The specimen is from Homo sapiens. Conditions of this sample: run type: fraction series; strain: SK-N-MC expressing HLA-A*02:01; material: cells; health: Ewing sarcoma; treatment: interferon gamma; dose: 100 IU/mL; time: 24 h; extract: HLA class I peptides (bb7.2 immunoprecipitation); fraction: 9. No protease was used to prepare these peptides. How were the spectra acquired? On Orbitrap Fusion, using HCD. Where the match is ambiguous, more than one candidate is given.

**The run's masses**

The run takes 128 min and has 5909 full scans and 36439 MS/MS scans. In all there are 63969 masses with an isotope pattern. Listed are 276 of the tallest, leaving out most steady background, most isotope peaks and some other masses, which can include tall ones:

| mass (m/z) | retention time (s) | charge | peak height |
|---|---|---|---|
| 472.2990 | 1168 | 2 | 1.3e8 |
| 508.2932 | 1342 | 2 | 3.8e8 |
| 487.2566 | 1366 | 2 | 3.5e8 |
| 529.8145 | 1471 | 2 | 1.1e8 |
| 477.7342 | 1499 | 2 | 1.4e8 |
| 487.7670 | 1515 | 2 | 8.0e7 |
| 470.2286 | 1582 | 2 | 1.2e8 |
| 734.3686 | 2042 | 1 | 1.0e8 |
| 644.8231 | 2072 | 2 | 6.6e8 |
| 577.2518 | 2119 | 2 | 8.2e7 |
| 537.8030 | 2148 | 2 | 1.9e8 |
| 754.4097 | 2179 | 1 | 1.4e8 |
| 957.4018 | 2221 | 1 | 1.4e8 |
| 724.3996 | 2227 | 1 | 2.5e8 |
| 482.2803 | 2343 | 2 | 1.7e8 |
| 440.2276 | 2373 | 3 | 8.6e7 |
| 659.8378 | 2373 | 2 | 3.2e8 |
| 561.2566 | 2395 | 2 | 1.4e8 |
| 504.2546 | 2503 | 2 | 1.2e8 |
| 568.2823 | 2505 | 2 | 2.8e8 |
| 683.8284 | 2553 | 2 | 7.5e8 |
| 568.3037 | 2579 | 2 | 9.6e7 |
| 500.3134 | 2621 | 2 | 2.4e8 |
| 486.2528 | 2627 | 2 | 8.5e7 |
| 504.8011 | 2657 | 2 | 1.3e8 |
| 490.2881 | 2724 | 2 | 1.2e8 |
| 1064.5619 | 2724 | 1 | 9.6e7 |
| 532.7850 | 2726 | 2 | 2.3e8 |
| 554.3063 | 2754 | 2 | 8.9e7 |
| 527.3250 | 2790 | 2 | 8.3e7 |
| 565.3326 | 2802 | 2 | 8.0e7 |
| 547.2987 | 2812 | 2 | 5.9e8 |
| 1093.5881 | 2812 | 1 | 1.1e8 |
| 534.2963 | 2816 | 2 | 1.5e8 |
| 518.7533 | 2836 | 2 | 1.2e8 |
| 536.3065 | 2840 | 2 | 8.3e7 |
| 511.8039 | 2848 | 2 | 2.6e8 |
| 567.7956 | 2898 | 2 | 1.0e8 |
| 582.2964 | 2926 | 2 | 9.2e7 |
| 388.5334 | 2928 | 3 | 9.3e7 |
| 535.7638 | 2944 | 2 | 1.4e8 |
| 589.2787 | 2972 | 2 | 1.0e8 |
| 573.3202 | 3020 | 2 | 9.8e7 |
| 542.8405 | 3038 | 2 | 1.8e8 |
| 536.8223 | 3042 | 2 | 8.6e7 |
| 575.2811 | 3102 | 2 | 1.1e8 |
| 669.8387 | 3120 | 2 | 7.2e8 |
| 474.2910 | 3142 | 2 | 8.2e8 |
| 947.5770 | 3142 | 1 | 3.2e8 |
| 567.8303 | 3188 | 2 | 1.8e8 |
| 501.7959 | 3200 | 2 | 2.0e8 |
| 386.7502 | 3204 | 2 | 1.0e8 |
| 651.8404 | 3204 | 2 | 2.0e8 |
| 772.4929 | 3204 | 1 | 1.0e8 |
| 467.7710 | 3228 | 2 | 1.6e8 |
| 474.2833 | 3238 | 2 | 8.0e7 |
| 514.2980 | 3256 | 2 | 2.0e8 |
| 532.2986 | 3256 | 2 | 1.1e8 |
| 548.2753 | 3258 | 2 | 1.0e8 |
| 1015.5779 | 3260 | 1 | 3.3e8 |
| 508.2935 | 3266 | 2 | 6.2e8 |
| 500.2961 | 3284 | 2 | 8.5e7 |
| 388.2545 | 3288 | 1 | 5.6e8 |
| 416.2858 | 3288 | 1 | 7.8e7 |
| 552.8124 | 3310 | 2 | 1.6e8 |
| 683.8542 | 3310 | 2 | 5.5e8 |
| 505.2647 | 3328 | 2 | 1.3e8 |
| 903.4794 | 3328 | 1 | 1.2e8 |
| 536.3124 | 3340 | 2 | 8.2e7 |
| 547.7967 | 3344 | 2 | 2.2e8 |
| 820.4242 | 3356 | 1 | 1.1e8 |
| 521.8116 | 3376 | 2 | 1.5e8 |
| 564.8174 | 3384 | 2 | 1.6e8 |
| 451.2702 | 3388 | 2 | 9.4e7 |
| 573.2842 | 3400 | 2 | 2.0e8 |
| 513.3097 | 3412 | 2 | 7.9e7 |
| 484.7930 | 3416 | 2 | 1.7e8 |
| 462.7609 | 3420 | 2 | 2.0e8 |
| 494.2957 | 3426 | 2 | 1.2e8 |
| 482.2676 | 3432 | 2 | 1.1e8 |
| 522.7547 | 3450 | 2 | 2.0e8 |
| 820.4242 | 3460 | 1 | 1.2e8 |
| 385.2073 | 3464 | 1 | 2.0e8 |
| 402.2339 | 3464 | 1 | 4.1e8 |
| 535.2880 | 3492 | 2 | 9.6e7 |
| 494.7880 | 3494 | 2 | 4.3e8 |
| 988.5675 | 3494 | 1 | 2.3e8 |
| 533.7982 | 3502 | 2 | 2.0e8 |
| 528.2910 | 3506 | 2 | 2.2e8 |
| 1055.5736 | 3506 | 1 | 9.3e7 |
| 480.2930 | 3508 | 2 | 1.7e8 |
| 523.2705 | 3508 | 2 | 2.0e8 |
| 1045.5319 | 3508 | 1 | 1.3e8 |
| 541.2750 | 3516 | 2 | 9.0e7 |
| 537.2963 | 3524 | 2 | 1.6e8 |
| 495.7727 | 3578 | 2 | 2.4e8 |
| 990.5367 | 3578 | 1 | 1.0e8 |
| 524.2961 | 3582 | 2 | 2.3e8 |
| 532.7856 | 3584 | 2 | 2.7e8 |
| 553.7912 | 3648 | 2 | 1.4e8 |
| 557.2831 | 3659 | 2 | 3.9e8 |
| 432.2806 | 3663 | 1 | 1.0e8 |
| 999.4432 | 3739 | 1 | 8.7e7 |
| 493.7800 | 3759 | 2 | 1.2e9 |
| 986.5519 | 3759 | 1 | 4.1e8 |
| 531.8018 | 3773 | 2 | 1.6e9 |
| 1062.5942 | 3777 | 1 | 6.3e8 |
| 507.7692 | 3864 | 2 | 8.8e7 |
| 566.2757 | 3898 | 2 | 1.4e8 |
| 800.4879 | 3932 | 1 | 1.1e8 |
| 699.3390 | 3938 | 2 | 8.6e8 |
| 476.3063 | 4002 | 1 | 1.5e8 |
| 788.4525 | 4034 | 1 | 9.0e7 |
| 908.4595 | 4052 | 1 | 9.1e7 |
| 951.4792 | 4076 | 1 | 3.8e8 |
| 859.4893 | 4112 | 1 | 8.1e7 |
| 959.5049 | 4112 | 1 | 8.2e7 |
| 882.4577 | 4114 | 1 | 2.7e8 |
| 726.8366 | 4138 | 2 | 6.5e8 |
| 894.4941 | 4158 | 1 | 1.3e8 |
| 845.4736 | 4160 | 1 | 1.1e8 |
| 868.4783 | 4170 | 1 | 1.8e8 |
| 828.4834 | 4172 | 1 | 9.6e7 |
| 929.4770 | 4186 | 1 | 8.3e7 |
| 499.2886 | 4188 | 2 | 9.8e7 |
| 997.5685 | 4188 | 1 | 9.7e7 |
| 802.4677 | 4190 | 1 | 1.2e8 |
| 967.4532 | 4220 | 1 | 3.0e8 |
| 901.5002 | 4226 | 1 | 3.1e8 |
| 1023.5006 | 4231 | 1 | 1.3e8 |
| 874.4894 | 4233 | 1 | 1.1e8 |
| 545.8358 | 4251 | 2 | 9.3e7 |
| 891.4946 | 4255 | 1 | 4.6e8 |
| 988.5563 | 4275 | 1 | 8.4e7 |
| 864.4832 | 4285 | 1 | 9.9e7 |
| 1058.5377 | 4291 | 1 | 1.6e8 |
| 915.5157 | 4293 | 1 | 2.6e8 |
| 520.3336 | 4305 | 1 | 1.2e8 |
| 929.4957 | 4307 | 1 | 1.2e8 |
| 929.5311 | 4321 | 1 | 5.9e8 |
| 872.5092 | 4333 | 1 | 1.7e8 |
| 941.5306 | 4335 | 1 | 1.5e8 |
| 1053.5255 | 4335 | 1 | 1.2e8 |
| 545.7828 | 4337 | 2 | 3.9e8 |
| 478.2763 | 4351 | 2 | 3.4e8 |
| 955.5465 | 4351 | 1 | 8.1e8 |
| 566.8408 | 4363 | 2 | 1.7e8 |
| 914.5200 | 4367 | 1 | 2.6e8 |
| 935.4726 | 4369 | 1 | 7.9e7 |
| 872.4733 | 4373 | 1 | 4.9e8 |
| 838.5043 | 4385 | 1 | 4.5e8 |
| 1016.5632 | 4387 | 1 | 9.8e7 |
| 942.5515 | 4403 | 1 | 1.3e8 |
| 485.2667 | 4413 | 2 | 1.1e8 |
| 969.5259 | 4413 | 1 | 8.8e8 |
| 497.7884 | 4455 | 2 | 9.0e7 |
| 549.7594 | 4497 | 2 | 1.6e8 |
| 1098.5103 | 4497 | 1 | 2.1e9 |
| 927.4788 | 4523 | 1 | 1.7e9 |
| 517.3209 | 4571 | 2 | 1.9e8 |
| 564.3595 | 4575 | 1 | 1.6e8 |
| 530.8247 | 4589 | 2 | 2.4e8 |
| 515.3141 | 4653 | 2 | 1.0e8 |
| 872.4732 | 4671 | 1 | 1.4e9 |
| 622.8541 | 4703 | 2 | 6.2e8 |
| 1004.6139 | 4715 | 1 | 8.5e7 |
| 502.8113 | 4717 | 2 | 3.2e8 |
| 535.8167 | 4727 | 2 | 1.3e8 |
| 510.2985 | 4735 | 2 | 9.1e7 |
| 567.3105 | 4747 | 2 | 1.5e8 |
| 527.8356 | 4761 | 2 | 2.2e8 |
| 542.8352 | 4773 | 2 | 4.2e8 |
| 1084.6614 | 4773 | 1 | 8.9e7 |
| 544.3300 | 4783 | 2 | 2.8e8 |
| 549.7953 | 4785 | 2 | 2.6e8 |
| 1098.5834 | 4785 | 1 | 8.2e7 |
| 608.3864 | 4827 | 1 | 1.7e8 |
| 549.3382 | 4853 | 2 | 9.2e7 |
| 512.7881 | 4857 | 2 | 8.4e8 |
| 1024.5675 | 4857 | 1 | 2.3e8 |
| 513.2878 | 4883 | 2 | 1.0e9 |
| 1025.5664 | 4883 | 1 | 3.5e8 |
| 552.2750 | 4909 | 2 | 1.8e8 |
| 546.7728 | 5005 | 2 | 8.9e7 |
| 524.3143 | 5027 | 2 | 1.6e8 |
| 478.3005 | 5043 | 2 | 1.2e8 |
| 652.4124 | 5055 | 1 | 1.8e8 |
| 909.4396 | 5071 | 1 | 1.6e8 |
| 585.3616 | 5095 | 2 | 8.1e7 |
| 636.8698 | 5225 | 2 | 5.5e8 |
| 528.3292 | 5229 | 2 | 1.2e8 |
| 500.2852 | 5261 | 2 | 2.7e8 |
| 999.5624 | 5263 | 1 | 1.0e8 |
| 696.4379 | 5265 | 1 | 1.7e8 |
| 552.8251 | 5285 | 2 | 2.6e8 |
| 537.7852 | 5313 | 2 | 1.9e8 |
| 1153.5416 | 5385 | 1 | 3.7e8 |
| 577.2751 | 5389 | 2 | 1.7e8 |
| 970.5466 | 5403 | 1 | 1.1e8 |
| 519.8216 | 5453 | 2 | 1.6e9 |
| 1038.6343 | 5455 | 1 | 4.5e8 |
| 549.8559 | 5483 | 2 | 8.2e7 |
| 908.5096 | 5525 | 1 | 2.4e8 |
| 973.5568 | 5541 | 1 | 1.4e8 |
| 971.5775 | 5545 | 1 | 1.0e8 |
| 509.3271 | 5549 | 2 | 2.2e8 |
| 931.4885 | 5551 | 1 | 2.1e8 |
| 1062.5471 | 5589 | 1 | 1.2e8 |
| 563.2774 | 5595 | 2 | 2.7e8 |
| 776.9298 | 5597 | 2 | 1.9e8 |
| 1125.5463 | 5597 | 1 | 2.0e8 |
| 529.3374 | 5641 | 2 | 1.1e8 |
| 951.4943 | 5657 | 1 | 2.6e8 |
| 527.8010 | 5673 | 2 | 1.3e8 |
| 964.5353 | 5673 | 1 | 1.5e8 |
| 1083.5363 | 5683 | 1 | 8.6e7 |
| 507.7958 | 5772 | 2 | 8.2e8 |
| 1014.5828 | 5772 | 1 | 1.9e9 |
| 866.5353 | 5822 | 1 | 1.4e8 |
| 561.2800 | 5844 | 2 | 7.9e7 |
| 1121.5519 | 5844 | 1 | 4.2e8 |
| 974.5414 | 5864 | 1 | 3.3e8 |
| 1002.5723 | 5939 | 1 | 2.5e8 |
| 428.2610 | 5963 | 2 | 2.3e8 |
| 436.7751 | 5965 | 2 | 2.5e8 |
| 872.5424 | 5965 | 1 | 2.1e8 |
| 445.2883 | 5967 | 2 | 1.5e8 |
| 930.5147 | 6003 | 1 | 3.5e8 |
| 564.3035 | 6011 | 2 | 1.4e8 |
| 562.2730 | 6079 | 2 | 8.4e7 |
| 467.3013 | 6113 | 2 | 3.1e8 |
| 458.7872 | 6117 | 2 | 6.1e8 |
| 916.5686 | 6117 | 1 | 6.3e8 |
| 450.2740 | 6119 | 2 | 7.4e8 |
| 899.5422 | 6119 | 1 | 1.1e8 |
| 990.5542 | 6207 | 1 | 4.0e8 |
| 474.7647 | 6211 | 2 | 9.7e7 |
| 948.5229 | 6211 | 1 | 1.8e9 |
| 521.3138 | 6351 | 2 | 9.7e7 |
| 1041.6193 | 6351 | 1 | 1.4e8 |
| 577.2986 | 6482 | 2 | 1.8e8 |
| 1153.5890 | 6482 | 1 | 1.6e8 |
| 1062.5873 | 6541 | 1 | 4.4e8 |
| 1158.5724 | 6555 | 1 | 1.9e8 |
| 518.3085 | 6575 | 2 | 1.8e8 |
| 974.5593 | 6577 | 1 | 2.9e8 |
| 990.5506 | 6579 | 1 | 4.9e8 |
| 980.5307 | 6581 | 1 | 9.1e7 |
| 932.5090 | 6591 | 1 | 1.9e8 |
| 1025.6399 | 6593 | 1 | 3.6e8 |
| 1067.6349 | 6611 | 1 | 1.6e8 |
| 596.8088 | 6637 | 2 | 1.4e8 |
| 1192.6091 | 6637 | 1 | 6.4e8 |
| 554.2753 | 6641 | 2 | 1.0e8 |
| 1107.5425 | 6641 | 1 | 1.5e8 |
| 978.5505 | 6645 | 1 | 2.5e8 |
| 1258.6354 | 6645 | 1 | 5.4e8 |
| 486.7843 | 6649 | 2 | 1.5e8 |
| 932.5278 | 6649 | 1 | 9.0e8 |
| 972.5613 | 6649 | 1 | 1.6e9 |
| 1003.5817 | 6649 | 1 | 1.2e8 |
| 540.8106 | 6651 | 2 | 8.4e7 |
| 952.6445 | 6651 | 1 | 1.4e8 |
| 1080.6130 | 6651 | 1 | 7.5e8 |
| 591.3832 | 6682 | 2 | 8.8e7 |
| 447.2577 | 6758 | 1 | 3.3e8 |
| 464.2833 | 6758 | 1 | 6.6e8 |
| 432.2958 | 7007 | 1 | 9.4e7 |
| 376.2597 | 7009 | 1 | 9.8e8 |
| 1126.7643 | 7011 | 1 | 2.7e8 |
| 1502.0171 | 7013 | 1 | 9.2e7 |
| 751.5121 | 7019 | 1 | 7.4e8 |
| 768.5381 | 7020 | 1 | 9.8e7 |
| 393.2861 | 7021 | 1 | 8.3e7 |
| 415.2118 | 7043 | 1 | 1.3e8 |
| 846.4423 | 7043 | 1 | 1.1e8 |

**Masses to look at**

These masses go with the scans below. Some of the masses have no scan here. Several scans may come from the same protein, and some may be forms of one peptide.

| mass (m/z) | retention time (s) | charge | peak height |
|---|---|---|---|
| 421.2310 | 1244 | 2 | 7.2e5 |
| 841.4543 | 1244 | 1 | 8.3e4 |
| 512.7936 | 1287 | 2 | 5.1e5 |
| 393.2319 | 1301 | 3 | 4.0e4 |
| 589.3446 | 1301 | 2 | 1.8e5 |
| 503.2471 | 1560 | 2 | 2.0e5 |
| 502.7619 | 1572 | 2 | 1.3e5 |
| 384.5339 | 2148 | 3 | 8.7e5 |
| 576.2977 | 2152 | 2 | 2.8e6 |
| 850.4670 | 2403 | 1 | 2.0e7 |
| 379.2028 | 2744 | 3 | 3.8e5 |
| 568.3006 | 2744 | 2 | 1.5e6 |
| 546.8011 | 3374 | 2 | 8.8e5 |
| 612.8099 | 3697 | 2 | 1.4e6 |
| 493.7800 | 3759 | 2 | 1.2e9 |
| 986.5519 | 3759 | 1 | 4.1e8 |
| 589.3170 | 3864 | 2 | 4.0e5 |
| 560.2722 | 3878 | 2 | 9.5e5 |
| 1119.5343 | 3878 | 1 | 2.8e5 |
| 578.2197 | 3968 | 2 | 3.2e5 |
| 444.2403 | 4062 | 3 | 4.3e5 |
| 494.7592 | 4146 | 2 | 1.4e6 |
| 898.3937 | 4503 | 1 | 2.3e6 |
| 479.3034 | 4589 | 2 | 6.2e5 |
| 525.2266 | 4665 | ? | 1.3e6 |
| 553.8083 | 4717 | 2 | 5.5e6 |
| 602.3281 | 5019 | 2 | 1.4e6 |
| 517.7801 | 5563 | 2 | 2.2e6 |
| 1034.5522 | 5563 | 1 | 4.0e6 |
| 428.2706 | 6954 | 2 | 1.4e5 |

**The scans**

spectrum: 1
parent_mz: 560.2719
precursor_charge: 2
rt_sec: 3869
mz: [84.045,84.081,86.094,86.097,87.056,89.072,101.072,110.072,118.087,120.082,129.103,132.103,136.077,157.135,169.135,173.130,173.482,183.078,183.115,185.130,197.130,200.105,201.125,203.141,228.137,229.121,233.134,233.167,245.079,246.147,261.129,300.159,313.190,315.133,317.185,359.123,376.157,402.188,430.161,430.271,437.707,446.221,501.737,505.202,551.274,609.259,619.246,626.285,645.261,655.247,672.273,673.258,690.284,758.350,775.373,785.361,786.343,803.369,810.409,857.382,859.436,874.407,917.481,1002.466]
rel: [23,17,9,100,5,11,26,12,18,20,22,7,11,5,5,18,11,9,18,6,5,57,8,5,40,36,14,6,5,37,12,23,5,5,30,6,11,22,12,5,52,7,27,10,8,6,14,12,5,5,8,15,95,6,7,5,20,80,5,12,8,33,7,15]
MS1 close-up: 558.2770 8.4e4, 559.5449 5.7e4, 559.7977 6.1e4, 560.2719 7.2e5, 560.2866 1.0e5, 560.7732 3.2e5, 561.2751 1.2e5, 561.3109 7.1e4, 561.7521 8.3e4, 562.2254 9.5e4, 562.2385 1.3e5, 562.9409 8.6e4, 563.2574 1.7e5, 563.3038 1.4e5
Suggested sequence: M(ox)LDENAIAQV
Reliability: 99%
Ions assigned:
84.045 imm. E-18
86.097 imm. L/I
87.056 imm. N
101.072 imm. Q
118.087 y1
157.135 internal-AI-28
185.130 internal-AI
197.130 b2-64
200.105 internal-AQ
228.137 y2-18
229.121 y2-17
233.134 a2
245.079 internal-DE
246.147 y2
261.129 b2
300.159 y3-17
313.190 internal-IAQ
315.133 internal-ENA
317.185 y3
359.123 internal-DEN
376.157 b3
430.161 internal-DENA
430.271 y4
505.202 b4
551.274 precursor-18^2
619.246 b5
626.285 b6-64
672.273 b6-18
673.258 b6-17
690.284 b6
775.373 a7
785.361 b7-18
786.343 b7-17
803.369 b7
810.409 b8-64
857.382 b8-17
874.407 b8
1002.466 b9

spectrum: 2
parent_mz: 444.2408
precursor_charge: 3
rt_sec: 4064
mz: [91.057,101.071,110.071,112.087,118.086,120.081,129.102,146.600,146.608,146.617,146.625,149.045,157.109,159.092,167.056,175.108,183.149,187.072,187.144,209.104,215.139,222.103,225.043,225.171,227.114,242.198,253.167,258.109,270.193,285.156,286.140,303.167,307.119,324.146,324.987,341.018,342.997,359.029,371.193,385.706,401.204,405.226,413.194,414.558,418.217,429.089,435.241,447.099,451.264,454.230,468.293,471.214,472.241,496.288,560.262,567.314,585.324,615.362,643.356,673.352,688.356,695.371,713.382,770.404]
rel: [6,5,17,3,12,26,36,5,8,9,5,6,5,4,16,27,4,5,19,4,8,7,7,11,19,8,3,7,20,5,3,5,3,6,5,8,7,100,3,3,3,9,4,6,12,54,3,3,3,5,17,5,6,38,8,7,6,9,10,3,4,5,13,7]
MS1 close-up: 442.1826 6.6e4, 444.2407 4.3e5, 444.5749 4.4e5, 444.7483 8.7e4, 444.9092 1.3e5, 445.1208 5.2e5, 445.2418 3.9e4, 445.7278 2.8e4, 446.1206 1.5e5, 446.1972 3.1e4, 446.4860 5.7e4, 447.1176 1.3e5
Suggested sequence: RLPEFKFWHA
Reliability: 99%
Ions assigned:
110.071 imm. H
112.087 imm. R-17
120.081 imm. F
159.092 imm. W
209.104 y2-18
227.114 y2
242.198 a2
253.167 b2-17
270.193 b2
413.194 y3
418.217 y6^2
468.293 a4
471.214 internal-FWH
496.288 b4
560.262 y4
615.362 a5
643.356 b5
688.356 y5

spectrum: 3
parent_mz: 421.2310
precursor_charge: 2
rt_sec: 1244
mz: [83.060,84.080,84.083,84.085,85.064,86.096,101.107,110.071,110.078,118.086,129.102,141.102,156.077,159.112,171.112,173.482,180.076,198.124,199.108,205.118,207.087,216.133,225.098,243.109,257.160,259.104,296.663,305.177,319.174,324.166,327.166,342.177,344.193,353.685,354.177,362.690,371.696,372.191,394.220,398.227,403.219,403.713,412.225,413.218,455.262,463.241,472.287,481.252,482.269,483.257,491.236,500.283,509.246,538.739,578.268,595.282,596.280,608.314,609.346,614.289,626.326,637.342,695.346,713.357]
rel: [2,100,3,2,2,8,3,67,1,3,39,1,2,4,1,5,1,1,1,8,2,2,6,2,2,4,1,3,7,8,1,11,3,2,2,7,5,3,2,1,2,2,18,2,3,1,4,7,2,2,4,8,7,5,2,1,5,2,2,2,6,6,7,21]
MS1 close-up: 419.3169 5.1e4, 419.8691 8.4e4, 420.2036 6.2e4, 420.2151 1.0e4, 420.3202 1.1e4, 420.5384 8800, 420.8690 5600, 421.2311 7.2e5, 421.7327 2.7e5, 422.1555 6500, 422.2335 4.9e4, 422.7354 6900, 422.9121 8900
Suggested sequence: KSGGGLHSV
Reliability: 99%
Ions assigned:
84.080 imm. K-17
86.096 imm. L/I
101.107 a1
110.071 imm. H
118.086 y1
171.112 internal-GL
198.124 b2-18
199.108 b2-17
205.118 y2
207.087 internal-HS-18
216.133 b2
225.098 internal-HS
259.104 internal-SGGG
319.174 b7^2
324.166 y3-18
342.177 y3
353.685 b8-18^2
354.177 b8-17^2
362.690 b8^2
412.225 precursor-18^2
455.262 y4
472.287 a6
482.269 b6-18
483.257 b6-17
500.283 b6
608.314 y7-18
609.346 a7
626.326 y7
637.342 b7
695.346 y8-18
713.357 y8

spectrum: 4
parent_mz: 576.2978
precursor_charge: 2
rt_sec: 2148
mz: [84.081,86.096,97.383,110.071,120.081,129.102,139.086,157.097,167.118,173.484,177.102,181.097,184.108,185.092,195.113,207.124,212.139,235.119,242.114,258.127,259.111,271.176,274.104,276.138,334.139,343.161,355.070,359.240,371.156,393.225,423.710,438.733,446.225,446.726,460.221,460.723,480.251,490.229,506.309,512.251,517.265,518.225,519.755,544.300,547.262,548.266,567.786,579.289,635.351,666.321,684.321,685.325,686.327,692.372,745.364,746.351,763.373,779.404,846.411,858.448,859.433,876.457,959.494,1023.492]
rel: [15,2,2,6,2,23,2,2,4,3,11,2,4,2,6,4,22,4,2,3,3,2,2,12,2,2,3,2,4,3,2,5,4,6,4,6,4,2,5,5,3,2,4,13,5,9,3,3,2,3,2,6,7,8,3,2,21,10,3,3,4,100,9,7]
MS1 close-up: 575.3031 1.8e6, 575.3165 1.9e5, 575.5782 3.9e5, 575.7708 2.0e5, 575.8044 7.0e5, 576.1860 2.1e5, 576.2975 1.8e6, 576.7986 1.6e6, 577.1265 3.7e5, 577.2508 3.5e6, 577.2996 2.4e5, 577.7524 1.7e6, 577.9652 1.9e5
Suggested sequence: KM(ox)PSGEFARI
Reliability: 99%
Ions assigned:
84.081 imm. K-17
86.096 imm. L/I
120.081 imm. F
157.097 internal-PS-28
185.092 internal-PS
212.139 b2-64
242.114 internal-PSG
258.127 b2-18
259.111 b2-17
271.176 y2-17
274.104 internal-SGE
276.138 b2
334.139 internal-GEF
359.240 y3
371.156 internal-PSGE
438.733 y8^2
460.221 b4
480.251 y9-64^2
506.309 y4
512.251 y9^2
518.225 internal-PSGEF
544.300 precursor-64^2
567.786 precursor-17^2
635.351 y5
692.372 y6
779.404 y7
858.448 y8-18
859.433 y8-17
876.457 y8
959.494 y9-64
1023.492 y9

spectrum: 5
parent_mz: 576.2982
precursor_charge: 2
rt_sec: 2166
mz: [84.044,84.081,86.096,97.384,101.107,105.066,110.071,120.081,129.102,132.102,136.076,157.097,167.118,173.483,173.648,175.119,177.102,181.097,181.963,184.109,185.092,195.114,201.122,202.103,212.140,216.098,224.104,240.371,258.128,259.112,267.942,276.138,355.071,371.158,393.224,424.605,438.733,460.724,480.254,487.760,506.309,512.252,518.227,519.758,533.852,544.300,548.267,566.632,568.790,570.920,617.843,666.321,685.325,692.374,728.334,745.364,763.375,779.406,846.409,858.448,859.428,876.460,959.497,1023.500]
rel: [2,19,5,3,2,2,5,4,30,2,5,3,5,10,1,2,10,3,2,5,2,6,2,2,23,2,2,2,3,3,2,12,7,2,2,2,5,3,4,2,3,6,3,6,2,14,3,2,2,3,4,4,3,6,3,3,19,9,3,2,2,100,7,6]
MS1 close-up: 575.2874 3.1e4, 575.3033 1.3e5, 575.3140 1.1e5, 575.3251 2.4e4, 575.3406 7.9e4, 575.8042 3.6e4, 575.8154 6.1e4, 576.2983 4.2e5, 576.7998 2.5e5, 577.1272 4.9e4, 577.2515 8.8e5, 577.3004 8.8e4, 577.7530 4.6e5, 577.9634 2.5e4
The same precursor as scan 4 and at about the same time. Shared peaks include scan 4's b2, y4, y6, y7, y8, y8^2, y9 and y9^2.
Suggested sequence: KM(ox)PSGEFARI
Reliability: 99%
Ions assigned:
84.044 imm. E-18
84.081 imm. K-17
86.096 imm. L/I
101.107 a1
120.081 imm. F
132.102 y1
157.097 internal-PS-28
185.092 internal-PS
212.140 b2-64
258.128 b2-18
259.112 b2-17
276.138 b2
371.158 internal-PSGE
438.733 y8^2
480.254 y9-64^2
506.309 y4
512.252 y9^2
518.227 internal-PSGEF
544.300 precursor-64^2
692.374 y6
779.406 y7
858.448 y8-18
859.428 y8-17
876.460 y8
959.497 y9-64
1023.500 y9

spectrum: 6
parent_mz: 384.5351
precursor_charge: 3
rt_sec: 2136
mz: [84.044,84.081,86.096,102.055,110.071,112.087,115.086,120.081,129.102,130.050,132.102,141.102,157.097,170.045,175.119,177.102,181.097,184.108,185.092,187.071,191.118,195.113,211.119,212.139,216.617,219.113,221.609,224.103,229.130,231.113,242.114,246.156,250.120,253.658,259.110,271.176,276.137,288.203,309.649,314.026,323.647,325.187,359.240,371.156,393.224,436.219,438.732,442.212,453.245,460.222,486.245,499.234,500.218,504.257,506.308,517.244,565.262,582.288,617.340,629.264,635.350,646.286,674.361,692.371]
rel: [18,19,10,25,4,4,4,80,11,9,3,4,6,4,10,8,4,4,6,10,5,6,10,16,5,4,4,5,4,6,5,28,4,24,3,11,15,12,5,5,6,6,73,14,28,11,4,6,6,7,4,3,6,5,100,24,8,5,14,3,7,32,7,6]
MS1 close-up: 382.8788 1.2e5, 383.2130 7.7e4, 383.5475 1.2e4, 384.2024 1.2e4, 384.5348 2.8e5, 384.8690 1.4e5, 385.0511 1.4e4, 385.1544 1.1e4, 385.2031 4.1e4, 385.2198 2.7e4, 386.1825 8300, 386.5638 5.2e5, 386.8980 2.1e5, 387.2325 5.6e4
The same neutral mass as scan 5, in a different charge state. Shared peaks include scan 5's b2, y1, y4, y6 and y8^2.
Suggested sequence: KM(ox)PSGEFARI
Reliability: 99%
Ions assigned:
84.044 imm. E-18
84.081 imm. K-17
86.096 imm. L/I
102.055 imm. E
112.087 imm. R-17
120.081 imm. F
132.102 y1
157.097 internal-PS-28
185.092 internal-PS
187.071 internal-GE
191.118 internal-FA-28
212.139 b2-64
219.113 internal-FA
221.609 b4-18^2
224.103 internal-PSG-18
242.114 internal-PSG
250.120 b5-18^2
253.658 y4^2
259.110 b2-17
271.176 y2-17
276.137 b2
288.203 y2
323.647 b6^2
359.240 y3
371.156 internal-PSGE
438.732 y8^2
442.212 b4-18
453.245 b5-64
460.222 b4
499.234 b5-18
500.218 b5-17
504.257 internal-EFAR
506.308 y4
517.244 b5
582.288 b6-64
617.340 y5-18
629.264 b6-17
635.350 y5
646.286 b6
674.361 y6-18
692.371 y6

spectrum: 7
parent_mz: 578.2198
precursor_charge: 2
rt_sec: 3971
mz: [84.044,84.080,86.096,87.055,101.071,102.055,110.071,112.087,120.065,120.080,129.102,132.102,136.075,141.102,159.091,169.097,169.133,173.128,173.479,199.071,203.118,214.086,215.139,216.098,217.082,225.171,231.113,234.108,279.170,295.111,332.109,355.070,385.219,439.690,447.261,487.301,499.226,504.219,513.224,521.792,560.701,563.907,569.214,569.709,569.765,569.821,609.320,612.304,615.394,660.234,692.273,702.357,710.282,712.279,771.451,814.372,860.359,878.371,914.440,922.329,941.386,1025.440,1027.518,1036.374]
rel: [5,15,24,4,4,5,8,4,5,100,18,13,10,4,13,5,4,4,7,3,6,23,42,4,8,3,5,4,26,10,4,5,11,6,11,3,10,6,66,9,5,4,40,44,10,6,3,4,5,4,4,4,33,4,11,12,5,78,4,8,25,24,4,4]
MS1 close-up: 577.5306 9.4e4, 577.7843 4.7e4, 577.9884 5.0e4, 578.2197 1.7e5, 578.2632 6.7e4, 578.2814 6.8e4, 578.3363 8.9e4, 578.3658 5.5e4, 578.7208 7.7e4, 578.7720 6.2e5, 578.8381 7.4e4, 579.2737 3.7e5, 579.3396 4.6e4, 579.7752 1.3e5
Suggested sequence: FM(ox)YDSFDNT
Reliability: 99%
Ions assigned:
87.055 imm. N
102.055 y1-18
120.065 y1
120.080 imm. F
136.075 imm. Y
216.098 y2-18
217.082 y2-17
231.113 b2-64
234.108 y2
295.111 b2
332.109 y3-17
569.214 precursor-18^2
569.709 precursor-17^2
660.234 b5
922.329 b7
1036.374 b8

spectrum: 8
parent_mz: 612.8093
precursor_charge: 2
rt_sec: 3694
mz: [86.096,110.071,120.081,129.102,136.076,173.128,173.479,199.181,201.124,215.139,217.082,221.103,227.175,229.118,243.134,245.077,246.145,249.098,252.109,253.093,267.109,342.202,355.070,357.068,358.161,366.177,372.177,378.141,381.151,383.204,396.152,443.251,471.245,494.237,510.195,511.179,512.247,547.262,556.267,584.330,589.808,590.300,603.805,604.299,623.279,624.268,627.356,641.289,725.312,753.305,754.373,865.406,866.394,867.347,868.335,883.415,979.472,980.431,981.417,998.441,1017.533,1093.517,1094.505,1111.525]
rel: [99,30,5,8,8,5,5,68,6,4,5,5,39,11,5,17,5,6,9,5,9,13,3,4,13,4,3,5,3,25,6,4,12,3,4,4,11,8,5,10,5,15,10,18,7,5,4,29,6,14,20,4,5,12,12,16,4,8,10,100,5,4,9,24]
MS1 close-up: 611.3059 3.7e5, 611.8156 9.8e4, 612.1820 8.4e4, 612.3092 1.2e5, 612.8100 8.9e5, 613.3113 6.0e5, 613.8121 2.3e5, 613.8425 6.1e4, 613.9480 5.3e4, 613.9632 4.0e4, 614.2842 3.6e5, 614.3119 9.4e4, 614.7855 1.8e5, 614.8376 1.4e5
Suggested sequence: ILDEIEEHNI
Reliability: 99%
Ions assigned:
86.096 imm. L/I
110.071 imm. H
199.181 a2
215.139 internal-EI-28
217.082 internal-DE-28
227.175 b2
229.118 y2-17
243.134 internal-EI
245.077 internal-DE
246.145 y2
249.098 internal-EH-18
252.109 internal-HN
267.109 internal-EH
342.202 b3
358.161 internal-LDE
366.177 y3-17
372.177 internal-EIE
378.141 internal-EEH-18
381.151 internal-EHN
383.204 y3
396.152 internal-EEH
443.251 a4
471.245 b4
494.237 y4-18
510.195 internal-EEHN
512.247 y4
547.262 b9^2
556.267 y9^2
584.330 b5
603.805 precursor-18^2
604.299 precursor-17^2
623.279 y5-18
624.268 y5-17
641.289 y5
754.373 y6
865.406 y7-18
866.394 y7-17
883.415 y7
979.472 b8
980.431 y8-18
981.417 y8-17
998.441 y8
1093.517 b9
1094.505 y9-17
1111.525 y9

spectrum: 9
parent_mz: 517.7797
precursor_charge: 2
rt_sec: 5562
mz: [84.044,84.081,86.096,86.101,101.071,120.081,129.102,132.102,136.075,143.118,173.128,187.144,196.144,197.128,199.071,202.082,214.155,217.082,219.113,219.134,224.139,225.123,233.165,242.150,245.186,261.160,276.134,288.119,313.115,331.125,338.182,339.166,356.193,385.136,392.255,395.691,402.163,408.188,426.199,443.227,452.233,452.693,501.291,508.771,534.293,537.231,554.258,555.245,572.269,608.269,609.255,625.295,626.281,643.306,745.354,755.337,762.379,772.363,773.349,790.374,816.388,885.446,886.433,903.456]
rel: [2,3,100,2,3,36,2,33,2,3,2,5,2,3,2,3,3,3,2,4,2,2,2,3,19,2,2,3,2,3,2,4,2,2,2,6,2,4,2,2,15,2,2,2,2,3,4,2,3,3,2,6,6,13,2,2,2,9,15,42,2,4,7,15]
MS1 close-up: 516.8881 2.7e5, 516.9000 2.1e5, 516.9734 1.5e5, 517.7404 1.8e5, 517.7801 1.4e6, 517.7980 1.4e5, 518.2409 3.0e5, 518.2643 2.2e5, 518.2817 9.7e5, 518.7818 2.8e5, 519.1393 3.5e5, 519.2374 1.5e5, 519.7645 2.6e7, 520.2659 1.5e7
Suggested sequence: QLNSEAFLL
Reliability: 99%
Ions assigned:
84.044 imm. E-18
86.096 imm. L/I
101.071 a1
120.081 imm. F
132.102 y1
199.071 internal-SE-18
202.082 internal-NS
214.155 a2
217.082 internal-SE
219.113 internal-AF
224.139 b2-18
225.123 b2-17
233.165 internal-FL-28
242.150 b2
245.186 y2
261.160 internal-FL
288.119 internal-SEA
313.115 internal-NSE-18
331.125 internal-NSE
338.182 b3-18
339.166 b3-17
356.193 b3
392.255 y3
402.163 internal-NSEA
426.199 b4-17
443.227 b4
508.771 precursor-18^2
554.258 b5-18
555.245 b5-17
572.269 b5
625.295 b6-18
626.281 b6-17
643.306 b6
762.379 a7
772.363 b7-18
773.349 b7-17
790.374 b7
885.446 b8-18
886.433 b8-17
903.456 b8

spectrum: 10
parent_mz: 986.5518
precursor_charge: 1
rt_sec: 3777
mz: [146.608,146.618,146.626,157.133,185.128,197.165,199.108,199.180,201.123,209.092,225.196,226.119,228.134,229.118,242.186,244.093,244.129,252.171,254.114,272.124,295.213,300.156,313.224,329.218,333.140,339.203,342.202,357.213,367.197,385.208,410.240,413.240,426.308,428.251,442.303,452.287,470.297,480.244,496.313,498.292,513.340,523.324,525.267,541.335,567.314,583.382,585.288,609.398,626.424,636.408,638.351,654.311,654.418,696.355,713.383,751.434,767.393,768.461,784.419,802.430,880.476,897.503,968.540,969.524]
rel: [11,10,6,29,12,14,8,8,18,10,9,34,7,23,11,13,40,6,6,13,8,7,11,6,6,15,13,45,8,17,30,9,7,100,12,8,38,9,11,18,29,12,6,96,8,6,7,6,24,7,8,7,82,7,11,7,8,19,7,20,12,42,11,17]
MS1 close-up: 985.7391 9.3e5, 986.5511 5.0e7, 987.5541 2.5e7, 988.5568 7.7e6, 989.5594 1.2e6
Suggested sequence: ALKDLINEA
Reliability: 99%
Ions assigned:
157.133 a2
185.128 b2
201.123 internal-DL-28
228.134 internal-IN
229.118 internal-DL
242.186 internal-LK
244.093 internal-NE
244.129 internal-KD
313.224 b3
333.140 y3
342.202 internal-DLI
357.213 internal-LKD
410.240 b4-18
428.251 b4
470.297 internal-LKDL
513.340 a5
523.324 b5-18
541.335 b5
626.424 a6
636.408 b6-18
654.418 b6
751.434 b7-17
768.461 b7
784.419 y7-18
802.430 y7
880.476 b8-17
897.503 b8
968.540 precursor-18
969.524 precursor-17

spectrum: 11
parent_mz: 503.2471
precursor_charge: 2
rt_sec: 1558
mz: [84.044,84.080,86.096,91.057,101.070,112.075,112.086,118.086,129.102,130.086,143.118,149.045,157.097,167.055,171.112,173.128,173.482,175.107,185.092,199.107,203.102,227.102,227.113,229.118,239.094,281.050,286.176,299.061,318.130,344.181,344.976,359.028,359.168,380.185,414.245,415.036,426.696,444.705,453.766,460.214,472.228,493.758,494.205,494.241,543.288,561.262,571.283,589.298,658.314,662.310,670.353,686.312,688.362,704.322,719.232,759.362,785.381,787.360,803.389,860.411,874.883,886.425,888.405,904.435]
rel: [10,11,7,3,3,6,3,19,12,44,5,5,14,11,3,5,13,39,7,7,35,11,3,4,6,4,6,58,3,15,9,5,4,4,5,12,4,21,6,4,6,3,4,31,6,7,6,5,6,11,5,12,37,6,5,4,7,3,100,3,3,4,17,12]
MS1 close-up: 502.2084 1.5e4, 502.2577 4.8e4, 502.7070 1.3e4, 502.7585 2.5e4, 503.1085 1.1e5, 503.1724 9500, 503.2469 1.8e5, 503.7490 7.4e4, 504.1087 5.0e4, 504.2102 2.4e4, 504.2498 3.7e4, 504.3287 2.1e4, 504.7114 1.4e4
Suggested sequence: TTDSRTPEV
Reliability: 99%
Ions assigned:
84.044 imm. E-18
112.086 imm. R-17
118.086 y1
171.112 internal-TP-28
175.107 a2
185.092 b2-18
199.107 internal-TP
203.102 b2
227.102 internal-PE
229.118 y2-18
318.130 b3
344.181 y3
359.168 internal-DSR
380.185 b7^2
444.705 b8^2
460.214 internal-TDSR
494.241 precursor-18^2
561.262 b5
662.310 b6
670.353 y6-18
688.362 y6
759.362 b7
785.381 y7-18
803.389 y7
860.411 a8
886.425 y8-18
888.405 b8
904.435 y8

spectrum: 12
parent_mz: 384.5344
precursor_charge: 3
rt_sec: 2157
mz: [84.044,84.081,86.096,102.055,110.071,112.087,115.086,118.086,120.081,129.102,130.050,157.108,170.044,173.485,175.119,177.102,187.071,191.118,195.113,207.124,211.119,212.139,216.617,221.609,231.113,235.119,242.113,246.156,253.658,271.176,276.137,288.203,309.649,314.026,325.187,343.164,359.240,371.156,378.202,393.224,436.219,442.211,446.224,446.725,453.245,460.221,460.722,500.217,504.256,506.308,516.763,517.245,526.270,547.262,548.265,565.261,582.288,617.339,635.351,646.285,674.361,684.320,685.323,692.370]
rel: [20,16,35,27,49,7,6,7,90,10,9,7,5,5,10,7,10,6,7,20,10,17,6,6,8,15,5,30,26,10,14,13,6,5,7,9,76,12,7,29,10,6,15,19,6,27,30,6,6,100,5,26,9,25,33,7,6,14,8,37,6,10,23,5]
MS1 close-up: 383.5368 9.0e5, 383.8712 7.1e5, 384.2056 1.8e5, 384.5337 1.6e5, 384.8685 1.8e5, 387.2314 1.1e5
The same neutral mass as scan 4, at another charge and at about the same time. The peaks in common include that scan's b2, b4, y3, y4, y5 and y6.
Suggested sequence: KM(ox)PSGEFARI
Reliability: 99%
Ions assigned:
84.044 imm. E-18
84.081 imm. K-17
86.096 imm. L/I
102.055 imm. E
112.087 imm. R-17
120.081 imm. F
187.071 internal-GE
212.139 b2-64
221.609 b4-18^2
242.113 internal-PSG
253.658 y4^2
271.176 y2-17
276.137 b2
288.203 y2
359.240 y3
371.156 internal-PSGE
442.211 b4-18
453.245 b5-64
460.221 b4
500.217 b5-17
504.256 internal-EFAR
506.308 y4
517.245 b5
582.288 b6-64
617.339 y5-18
635.351 y5
646.285 b6
674.361 y6-18
692.370 y6

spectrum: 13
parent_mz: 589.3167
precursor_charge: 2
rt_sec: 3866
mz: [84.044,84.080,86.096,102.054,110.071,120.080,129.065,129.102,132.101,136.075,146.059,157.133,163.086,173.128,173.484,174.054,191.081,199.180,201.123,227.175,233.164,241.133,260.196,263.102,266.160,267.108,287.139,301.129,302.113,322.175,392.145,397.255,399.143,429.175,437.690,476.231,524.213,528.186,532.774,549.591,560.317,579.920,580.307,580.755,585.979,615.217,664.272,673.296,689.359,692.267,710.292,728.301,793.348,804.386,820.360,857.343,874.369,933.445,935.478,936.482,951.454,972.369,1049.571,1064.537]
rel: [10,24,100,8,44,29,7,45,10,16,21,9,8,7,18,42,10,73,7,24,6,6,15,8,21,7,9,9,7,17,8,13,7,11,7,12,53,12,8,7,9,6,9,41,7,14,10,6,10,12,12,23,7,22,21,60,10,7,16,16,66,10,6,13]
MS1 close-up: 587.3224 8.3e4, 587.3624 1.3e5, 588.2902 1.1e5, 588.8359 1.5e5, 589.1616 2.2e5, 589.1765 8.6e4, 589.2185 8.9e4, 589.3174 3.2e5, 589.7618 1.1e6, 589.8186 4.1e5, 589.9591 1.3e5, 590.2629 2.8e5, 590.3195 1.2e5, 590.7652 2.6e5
Suggested sequence: LLFDEYHKL
Reliability: 99%
Ions assigned:
84.044 imm. E-18
84.080 imm. K-17
86.096 imm. L/I
102.054 imm. E
110.071 imm. H
120.080 imm. F
132.101 y1
136.075 imm. Y
199.180 a2
227.175 b2
260.196 y2
263.102 internal-FD
266.160 internal-HK
301.129 internal-YH
392.145 internal-FDE
397.255 y3
476.231 y7^2
532.774 y8^2
560.317 y4
580.307 precursor-18^2
689.359 y5
804.386 y6
933.445 y7-18
951.454 y7
1064.537 y8

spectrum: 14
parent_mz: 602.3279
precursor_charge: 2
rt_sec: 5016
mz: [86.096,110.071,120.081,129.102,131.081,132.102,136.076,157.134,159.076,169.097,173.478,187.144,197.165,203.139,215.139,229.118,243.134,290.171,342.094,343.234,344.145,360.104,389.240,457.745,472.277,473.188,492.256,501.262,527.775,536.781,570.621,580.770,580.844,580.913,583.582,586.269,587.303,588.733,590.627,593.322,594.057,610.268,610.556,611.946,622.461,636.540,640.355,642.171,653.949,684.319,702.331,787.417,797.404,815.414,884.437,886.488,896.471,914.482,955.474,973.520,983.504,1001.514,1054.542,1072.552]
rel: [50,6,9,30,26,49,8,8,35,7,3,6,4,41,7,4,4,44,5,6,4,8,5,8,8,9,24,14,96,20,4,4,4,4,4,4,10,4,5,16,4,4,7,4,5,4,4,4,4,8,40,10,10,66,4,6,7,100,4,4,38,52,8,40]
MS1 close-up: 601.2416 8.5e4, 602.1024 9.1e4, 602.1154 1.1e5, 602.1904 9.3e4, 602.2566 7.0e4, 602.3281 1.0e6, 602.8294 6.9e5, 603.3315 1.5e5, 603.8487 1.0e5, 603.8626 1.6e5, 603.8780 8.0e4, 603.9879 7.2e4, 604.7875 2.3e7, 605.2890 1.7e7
Suggested sequence: KTIEDDLVSAL
Reliability: 99%
Ions assigned:
86.096 imm. L/I
131.081 internal-SA-28
132.102 y1
159.076 internal-SA
187.144 internal-TI-28
203.139 y2
215.139 internal-TI
229.118 internal-DL
243.134 internal-IE
290.171 y3
342.094 internal-EDD-18
343.234 b3
344.145 internal-DDL
360.104 internal-EDD
389.240 y4
457.745 b8^2
472.277 b4
473.188 internal-IEDD
492.256 b9-18^2
501.262 b9^2
527.775 b10-18^2
536.781 b10^2
587.303 b5
593.322 precursor-18^2
684.319 b6-18
702.331 b6
787.417 a7
797.404 b7-18
815.414 b7
886.488 a8
896.471 b8-18
914.482 b8
973.520 a9
983.504 b9-18
1001.514 b9
1054.542 b10-18
1072.552 b10

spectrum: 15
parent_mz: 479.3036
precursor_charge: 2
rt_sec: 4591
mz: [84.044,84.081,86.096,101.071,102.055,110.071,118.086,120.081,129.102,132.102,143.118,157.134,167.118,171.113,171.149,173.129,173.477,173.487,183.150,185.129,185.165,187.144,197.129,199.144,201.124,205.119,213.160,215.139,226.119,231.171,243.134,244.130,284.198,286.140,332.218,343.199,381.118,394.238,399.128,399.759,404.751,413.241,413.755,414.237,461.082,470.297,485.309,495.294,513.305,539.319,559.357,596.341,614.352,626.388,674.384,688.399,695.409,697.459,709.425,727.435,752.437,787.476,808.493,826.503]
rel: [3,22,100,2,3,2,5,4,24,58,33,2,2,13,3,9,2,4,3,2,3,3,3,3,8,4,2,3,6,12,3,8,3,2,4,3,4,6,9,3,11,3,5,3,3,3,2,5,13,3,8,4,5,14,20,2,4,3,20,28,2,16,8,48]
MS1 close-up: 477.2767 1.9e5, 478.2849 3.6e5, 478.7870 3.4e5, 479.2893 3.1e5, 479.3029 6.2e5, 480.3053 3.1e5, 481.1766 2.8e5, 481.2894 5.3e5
Suggested sequence: GLDKVITVL
Reliability: 99%
Ions assigned:
84.081 imm. K-17
86.096 imm. L/I
132.102 y1
143.118 a2
171.113 b2
173.129 internal-TV-28
187.144 internal-IT-28
197.129 internal-IT-18
201.124 internal-TV
213.160 y2-18
215.139 internal-IT
231.171 y2
244.130 internal-DK
286.140 b3
332.218 y3
343.199 internal-DKV
404.751 b8-18^2
413.755 b8^2
414.237 b4
470.297 precursor-18^2
485.309 a5
495.294 b5-18
513.305 b5
626.388 b6
709.425 b7-18
727.435 b7
808.493 b8-18
826.503 b8

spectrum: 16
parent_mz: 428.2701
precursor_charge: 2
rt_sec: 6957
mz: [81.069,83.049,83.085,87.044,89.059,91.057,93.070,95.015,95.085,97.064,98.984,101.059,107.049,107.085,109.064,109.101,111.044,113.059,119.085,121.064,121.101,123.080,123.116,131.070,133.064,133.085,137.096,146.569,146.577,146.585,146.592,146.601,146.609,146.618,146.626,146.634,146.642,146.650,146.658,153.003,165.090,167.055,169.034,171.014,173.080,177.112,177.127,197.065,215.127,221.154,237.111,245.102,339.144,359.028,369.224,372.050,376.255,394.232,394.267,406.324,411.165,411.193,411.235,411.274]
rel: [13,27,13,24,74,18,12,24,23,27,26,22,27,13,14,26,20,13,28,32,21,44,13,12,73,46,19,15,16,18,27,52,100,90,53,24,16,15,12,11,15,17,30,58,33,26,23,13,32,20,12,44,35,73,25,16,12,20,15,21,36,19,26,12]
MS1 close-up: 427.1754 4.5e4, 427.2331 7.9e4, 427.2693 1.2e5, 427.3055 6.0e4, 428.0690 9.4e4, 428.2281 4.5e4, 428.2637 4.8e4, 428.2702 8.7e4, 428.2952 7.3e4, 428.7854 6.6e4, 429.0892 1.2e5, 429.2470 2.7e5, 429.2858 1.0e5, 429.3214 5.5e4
Suggested sequence: no peptide assigned

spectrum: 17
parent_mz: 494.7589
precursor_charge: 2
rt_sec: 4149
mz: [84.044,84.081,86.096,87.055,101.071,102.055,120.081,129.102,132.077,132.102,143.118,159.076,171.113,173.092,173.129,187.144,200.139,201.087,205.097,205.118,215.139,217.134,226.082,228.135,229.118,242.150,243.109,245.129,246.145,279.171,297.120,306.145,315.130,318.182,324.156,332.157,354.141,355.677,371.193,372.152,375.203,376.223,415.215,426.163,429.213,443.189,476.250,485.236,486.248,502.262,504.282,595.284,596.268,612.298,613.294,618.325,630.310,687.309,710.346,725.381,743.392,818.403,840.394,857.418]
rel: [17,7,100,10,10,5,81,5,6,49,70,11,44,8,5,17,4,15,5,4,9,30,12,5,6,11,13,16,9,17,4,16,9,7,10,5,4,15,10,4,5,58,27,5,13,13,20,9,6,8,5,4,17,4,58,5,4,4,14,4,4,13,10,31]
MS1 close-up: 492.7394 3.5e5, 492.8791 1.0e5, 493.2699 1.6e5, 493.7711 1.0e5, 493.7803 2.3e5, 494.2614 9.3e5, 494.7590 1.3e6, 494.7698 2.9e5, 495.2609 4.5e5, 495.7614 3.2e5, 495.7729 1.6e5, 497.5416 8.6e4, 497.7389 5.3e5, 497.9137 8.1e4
Suggested sequence: AVAENQPFL
Reliability: 99%
Ions assigned:
84.044 imm. E-18
86.096 imm. L/I
87.055 imm. N
101.071 imm. Q
102.055 imm. E
120.081 imm. F
132.102 y1
143.118 a2
171.113 b2
173.092 internal-AE-28
201.087 internal-AE
217.134 internal-PF-28
242.150 b3
243.109 internal-NQ
245.129 internal-PF
279.171 y2
297.120 internal-AEN-18
315.130 internal-AEN
354.141 internal-ENQ-18
371.193 b4
372.152 internal-ENQ
376.223 y3
443.189 internal-AENQ
485.236 b5
486.248 precursor-17^2
504.282 y4
595.284 b6-18
596.268 b6-17
613.294 b6
618.325 y5
710.346 b7
818.403 y7
840.394 b8-17
857.418 b8

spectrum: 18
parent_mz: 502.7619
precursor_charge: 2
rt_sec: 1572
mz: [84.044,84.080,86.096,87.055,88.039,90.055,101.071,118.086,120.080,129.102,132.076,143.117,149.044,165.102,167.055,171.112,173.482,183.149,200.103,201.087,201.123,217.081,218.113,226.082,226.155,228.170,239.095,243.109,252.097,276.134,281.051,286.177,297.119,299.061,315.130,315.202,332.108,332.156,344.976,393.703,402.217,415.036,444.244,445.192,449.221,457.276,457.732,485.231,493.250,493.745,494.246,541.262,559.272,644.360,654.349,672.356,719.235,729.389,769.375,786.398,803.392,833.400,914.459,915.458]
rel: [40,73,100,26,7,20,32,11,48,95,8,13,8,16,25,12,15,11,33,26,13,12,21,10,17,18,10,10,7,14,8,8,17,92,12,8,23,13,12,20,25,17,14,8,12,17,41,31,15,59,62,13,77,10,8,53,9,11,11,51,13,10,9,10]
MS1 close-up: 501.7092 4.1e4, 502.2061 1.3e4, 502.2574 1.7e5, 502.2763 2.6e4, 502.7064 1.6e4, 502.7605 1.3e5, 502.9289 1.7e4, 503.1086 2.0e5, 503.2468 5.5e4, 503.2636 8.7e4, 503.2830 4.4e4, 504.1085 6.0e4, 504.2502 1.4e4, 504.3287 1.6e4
Suggested sequence: not identified

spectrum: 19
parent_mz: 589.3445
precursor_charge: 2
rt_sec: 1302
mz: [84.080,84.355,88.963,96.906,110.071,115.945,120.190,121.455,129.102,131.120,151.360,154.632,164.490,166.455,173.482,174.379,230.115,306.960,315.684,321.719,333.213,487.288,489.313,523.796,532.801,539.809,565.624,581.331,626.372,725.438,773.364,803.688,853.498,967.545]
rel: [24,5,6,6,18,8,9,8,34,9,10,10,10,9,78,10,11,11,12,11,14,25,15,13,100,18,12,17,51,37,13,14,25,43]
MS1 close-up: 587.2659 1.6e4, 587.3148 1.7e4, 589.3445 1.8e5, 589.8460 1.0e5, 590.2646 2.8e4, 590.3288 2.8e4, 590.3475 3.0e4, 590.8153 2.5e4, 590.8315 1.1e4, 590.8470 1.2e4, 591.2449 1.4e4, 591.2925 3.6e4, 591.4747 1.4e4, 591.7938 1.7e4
Suggested sequence: LPNQVHRKSV
Reliability: 99%
Ions assigned:
84.080 imm. K-17
110.071 imm. H
333.213 y3
487.288 b8^2
489.313 y4
523.796 y9-18^2
532.801 y9^2
626.372 y5
725.438 y6
853.498 y7
967.545 y8

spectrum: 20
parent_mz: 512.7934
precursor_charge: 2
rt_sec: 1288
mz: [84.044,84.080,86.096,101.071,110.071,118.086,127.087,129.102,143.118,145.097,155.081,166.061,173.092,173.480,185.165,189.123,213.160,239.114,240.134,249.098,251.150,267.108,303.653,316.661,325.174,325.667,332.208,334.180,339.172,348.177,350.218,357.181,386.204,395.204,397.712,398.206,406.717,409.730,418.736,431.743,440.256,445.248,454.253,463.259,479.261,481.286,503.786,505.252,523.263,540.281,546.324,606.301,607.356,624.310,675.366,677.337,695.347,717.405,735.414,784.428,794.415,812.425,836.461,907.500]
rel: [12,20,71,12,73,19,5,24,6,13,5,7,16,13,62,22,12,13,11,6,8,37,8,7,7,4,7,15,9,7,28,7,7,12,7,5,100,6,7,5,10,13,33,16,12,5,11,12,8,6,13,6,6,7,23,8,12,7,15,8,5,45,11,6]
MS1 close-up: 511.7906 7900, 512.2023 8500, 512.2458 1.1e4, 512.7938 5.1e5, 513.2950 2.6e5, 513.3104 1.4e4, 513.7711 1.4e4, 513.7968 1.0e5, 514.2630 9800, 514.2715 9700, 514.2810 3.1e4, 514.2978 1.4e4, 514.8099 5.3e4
Suggested sequence: VIHEKQTAV
Reliability: 99%
Ions assigned:
84.044 imm. E-18
84.080 imm. K-17
86.096 imm. L/I
101.071 imm. Q
110.071 imm. H
118.086 y1
145.097 internal-TA-28
155.081 internal-TA-18
173.092 internal-TA
185.165 a2
189.123 y2
213.160 b2
239.114 internal-HE-28
240.134 b4^2
249.098 internal-HE-18
251.150 internal-IH
267.108 internal-HE
332.208 b3-18
350.218 b3
386.204 internal-EKQ
395.204 internal-HEK
397.712 y7-18^2
398.206 y7-17^2
406.717 y7^2
409.730 b7-18^2
418.736 b7^2
445.248 b8-18^2
454.253 b8^2
463.259 y8^2
479.261 b4
503.786 precursor-18^2
523.263 internal-HEKQ
546.324 y5
607.356 b5
675.366 y6
717.405 b6-18
735.414 b6
794.415 y7-18
812.425 y7
836.461 b7
907.500 b8

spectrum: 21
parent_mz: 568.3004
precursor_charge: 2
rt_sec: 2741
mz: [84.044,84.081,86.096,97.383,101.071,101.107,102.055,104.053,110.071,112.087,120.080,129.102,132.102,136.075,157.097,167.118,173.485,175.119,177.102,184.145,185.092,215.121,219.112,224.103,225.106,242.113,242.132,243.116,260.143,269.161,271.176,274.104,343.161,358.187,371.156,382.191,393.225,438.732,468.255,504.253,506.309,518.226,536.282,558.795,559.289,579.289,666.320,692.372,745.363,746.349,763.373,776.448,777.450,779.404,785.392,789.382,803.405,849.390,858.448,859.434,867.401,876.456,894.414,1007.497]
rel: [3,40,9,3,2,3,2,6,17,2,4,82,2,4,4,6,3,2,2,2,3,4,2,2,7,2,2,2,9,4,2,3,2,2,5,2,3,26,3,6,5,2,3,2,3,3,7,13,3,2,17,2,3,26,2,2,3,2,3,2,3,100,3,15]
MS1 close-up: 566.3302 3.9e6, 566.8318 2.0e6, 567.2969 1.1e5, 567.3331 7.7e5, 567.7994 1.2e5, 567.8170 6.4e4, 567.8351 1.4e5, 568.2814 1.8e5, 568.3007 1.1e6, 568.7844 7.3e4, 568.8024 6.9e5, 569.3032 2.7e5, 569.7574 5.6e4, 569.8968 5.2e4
Against scan 4, the neutral mass is about 15.99 Da lighter. Recurring here: scan 4's y4, y6, y7, y8 and y8^2. Moved by the same mass, divided by the ion's charge: that scan's b2 to 260.143, y9 to 1007.497, y9^2 to 504.253.
Suggested sequence: KMPSGEFARI
Reliability: 99%
Ions assigned:
84.044 imm. E-18
84.081 imm. K-17
86.096 imm. L/I
101.107 a1
102.055 imm. E
104.053 imm. M
112.087 imm. R-17
120.080 imm. F
132.102 y1
157.097 internal-PS-28
185.092 internal-PS
219.112 internal-FA
224.103 internal-PSG-18
242.113 internal-PSG
242.132 b2-18
243.116 b2-17
260.143 b2
271.176 y2-17
274.104 internal-SGE
371.156 internal-PSGE
438.732 y8^2
504.253 y9^2
506.309 y4
518.226 internal-PSGEF
559.289 precursor-18^2
692.372 y6
779.404 y7
858.448 y8-18
859.434 y8-17
876.456 y8
1007.497 y9

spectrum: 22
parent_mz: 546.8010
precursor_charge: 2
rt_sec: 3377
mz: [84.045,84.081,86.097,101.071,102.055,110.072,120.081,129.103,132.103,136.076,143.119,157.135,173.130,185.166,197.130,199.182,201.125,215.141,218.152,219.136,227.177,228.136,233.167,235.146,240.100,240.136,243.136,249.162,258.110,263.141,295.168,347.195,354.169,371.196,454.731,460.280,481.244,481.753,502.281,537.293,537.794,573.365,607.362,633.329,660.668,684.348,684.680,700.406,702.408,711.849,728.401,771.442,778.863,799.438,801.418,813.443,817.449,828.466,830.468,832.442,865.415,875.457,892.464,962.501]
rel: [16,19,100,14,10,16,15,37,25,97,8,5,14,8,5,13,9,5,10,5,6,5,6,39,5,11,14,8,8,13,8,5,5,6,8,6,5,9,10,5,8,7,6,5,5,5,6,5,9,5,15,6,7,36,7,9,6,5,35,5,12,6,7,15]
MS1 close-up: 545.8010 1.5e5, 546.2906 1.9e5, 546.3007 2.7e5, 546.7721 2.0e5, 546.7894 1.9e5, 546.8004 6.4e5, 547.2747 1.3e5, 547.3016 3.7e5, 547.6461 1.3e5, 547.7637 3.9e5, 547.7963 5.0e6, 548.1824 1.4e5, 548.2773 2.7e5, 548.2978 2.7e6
Suggested sequence: YVQELLEKA
Reliability: 99%
Ions assigned:
84.045 imm. E-18
84.081 imm. K-17
86.097 imm. L/I
101.071 imm. Q
102.055 imm. E
136.076 imm. Y
199.182 internal-LL-28
201.125 y2-17
215.141 internal-EL-28
218.152 y2
227.177 internal-LL
228.136 internal-VQ
235.146 a2
240.100 internal-QE-18
243.136 internal-EL
258.110 internal-QE
263.141 b2
347.195 y3
371.196 internal-QEL
460.280 y4
502.281 b8^2
537.794 precursor-18^2
573.365 y5
633.329 b5
702.408 y6
728.401 b6-18
813.443 y7-17
830.468 y7
875.457 b7

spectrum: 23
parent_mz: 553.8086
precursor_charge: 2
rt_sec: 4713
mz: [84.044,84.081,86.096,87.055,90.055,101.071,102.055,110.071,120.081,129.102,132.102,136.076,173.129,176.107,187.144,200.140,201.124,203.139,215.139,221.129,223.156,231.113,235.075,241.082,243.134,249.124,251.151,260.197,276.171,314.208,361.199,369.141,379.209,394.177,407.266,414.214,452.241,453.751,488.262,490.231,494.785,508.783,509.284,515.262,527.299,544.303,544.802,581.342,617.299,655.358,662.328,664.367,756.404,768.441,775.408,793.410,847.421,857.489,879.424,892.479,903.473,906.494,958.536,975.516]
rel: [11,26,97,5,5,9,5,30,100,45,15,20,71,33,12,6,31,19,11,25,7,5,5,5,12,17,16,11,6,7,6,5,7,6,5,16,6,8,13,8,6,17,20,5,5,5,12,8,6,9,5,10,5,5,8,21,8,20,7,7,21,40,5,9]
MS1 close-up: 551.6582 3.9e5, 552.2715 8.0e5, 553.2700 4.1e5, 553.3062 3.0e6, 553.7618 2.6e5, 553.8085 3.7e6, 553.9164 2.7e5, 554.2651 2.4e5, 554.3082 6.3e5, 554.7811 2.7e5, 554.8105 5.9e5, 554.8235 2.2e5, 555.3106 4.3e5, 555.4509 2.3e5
Suggested sequence: SLIEEFQKL
Reliability: 98%
Ions assigned:
84.044 imm. E-18
84.081 imm. K-17
86.096 imm. L/I
101.071 imm. Q
102.055 imm. E
120.081 imm. F
132.102 y1
173.129 a2
201.124 b2
215.139 internal-IE-28
243.134 internal-IE
260.197 y2
314.208 b3
453.751 y7^2
488.262 b8^2
544.802 precursor-18^2
664.367 y5
793.410 y6
847.421 b7
906.494 y7
975.516 b8

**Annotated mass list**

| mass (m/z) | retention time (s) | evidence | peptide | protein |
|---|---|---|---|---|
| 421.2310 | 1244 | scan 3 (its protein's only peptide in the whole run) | KSGGGLHSV | ZNHIT6 (rests on one peptide) |
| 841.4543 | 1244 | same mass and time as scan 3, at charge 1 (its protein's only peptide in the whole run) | KSGGGLHSV | ZNHIT6 (rests on one peptide) |
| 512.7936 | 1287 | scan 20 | VIHEKQTAV | PRRC1 |
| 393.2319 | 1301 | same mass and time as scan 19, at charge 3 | LPNQVHRKSV | SEPTIN2 (or a close relative) |
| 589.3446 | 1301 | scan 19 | LPNQVHRKSV | SEPTIN2 (or a close relative) |
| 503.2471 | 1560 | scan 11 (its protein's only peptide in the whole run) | TTDSRTPEV | SUSD1 (rests on one peptide) |
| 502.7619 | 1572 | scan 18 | no label | - |
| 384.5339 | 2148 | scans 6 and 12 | KM(ox)PSGEFARI | PCNA |
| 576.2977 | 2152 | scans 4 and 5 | KM(ox)PSGEFARI | PCNA |
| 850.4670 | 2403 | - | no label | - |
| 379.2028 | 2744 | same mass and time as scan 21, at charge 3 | KMPSGEFARI | PCNA |
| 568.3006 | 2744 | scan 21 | KMPSGEFARI | PCNA |
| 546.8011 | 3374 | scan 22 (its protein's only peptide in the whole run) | YVQELLEKA | PLPBP (rests on one peptide) |
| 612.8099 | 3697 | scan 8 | ILDEIEEHNI | SEPTIN2 |
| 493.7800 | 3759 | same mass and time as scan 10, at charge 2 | ALKDLINEA | PCNA |
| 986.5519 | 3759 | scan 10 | ALKDLINEA | PCNA |
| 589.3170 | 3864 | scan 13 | LLFDEYHKL | MELK |
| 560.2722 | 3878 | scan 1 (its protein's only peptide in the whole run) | M(ox)LDENAIAQV | TTC8 (rests on one peptide) |
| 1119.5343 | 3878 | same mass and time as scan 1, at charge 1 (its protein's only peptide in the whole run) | M(ox)LDENAIAQV | TTC8 (rests on one peptide) |
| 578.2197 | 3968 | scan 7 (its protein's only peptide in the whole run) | FM(ox)YDSFDNT | RAB6A (or a close relative) (rests on one peptide) |
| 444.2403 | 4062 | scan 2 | RLPEFKFWHA | RER1 |
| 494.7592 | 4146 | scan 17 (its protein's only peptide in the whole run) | AVAENQPFL | BCKDHA (rests on one peptide) |
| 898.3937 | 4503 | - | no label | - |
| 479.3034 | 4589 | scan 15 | GLDKVITVL | MELK |
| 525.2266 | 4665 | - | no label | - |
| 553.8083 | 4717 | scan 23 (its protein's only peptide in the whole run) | SLIEEFQKL | ATP13A5 (rests on one peptide) |
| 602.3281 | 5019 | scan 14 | KTIEDDLVSAL | PUS1 |
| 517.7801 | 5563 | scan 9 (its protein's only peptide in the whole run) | QLNSEAFLL | USPL1 (rests on one peptide) |
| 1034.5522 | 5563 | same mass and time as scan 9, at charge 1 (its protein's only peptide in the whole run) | QLNSEAFLL | USPL1 (rests on one peptide) |
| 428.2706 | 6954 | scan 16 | no label | - |

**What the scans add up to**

- Scans 4, 5, 6, 10, 12 and 21: 2 peptides of Proliferating cell nuclear antigen (PCNA, P12004). These scans cover residues 18-26 and 138-147 of its 261 residues.
- Scans 8 and 19: 2 peptides of Septin-2 (SEPTIN2, Q15019). These scans cover residues 23-32 and 199-208 of its 361 residues. 1 of the peptides could also come from a close relative.
- Scans 13 and 15: 2 peptides of Maternal embryonic leucine zipper kinase (MELK, Q14680). These scans cover residues 138-146 and 533-541 of its 651 residues.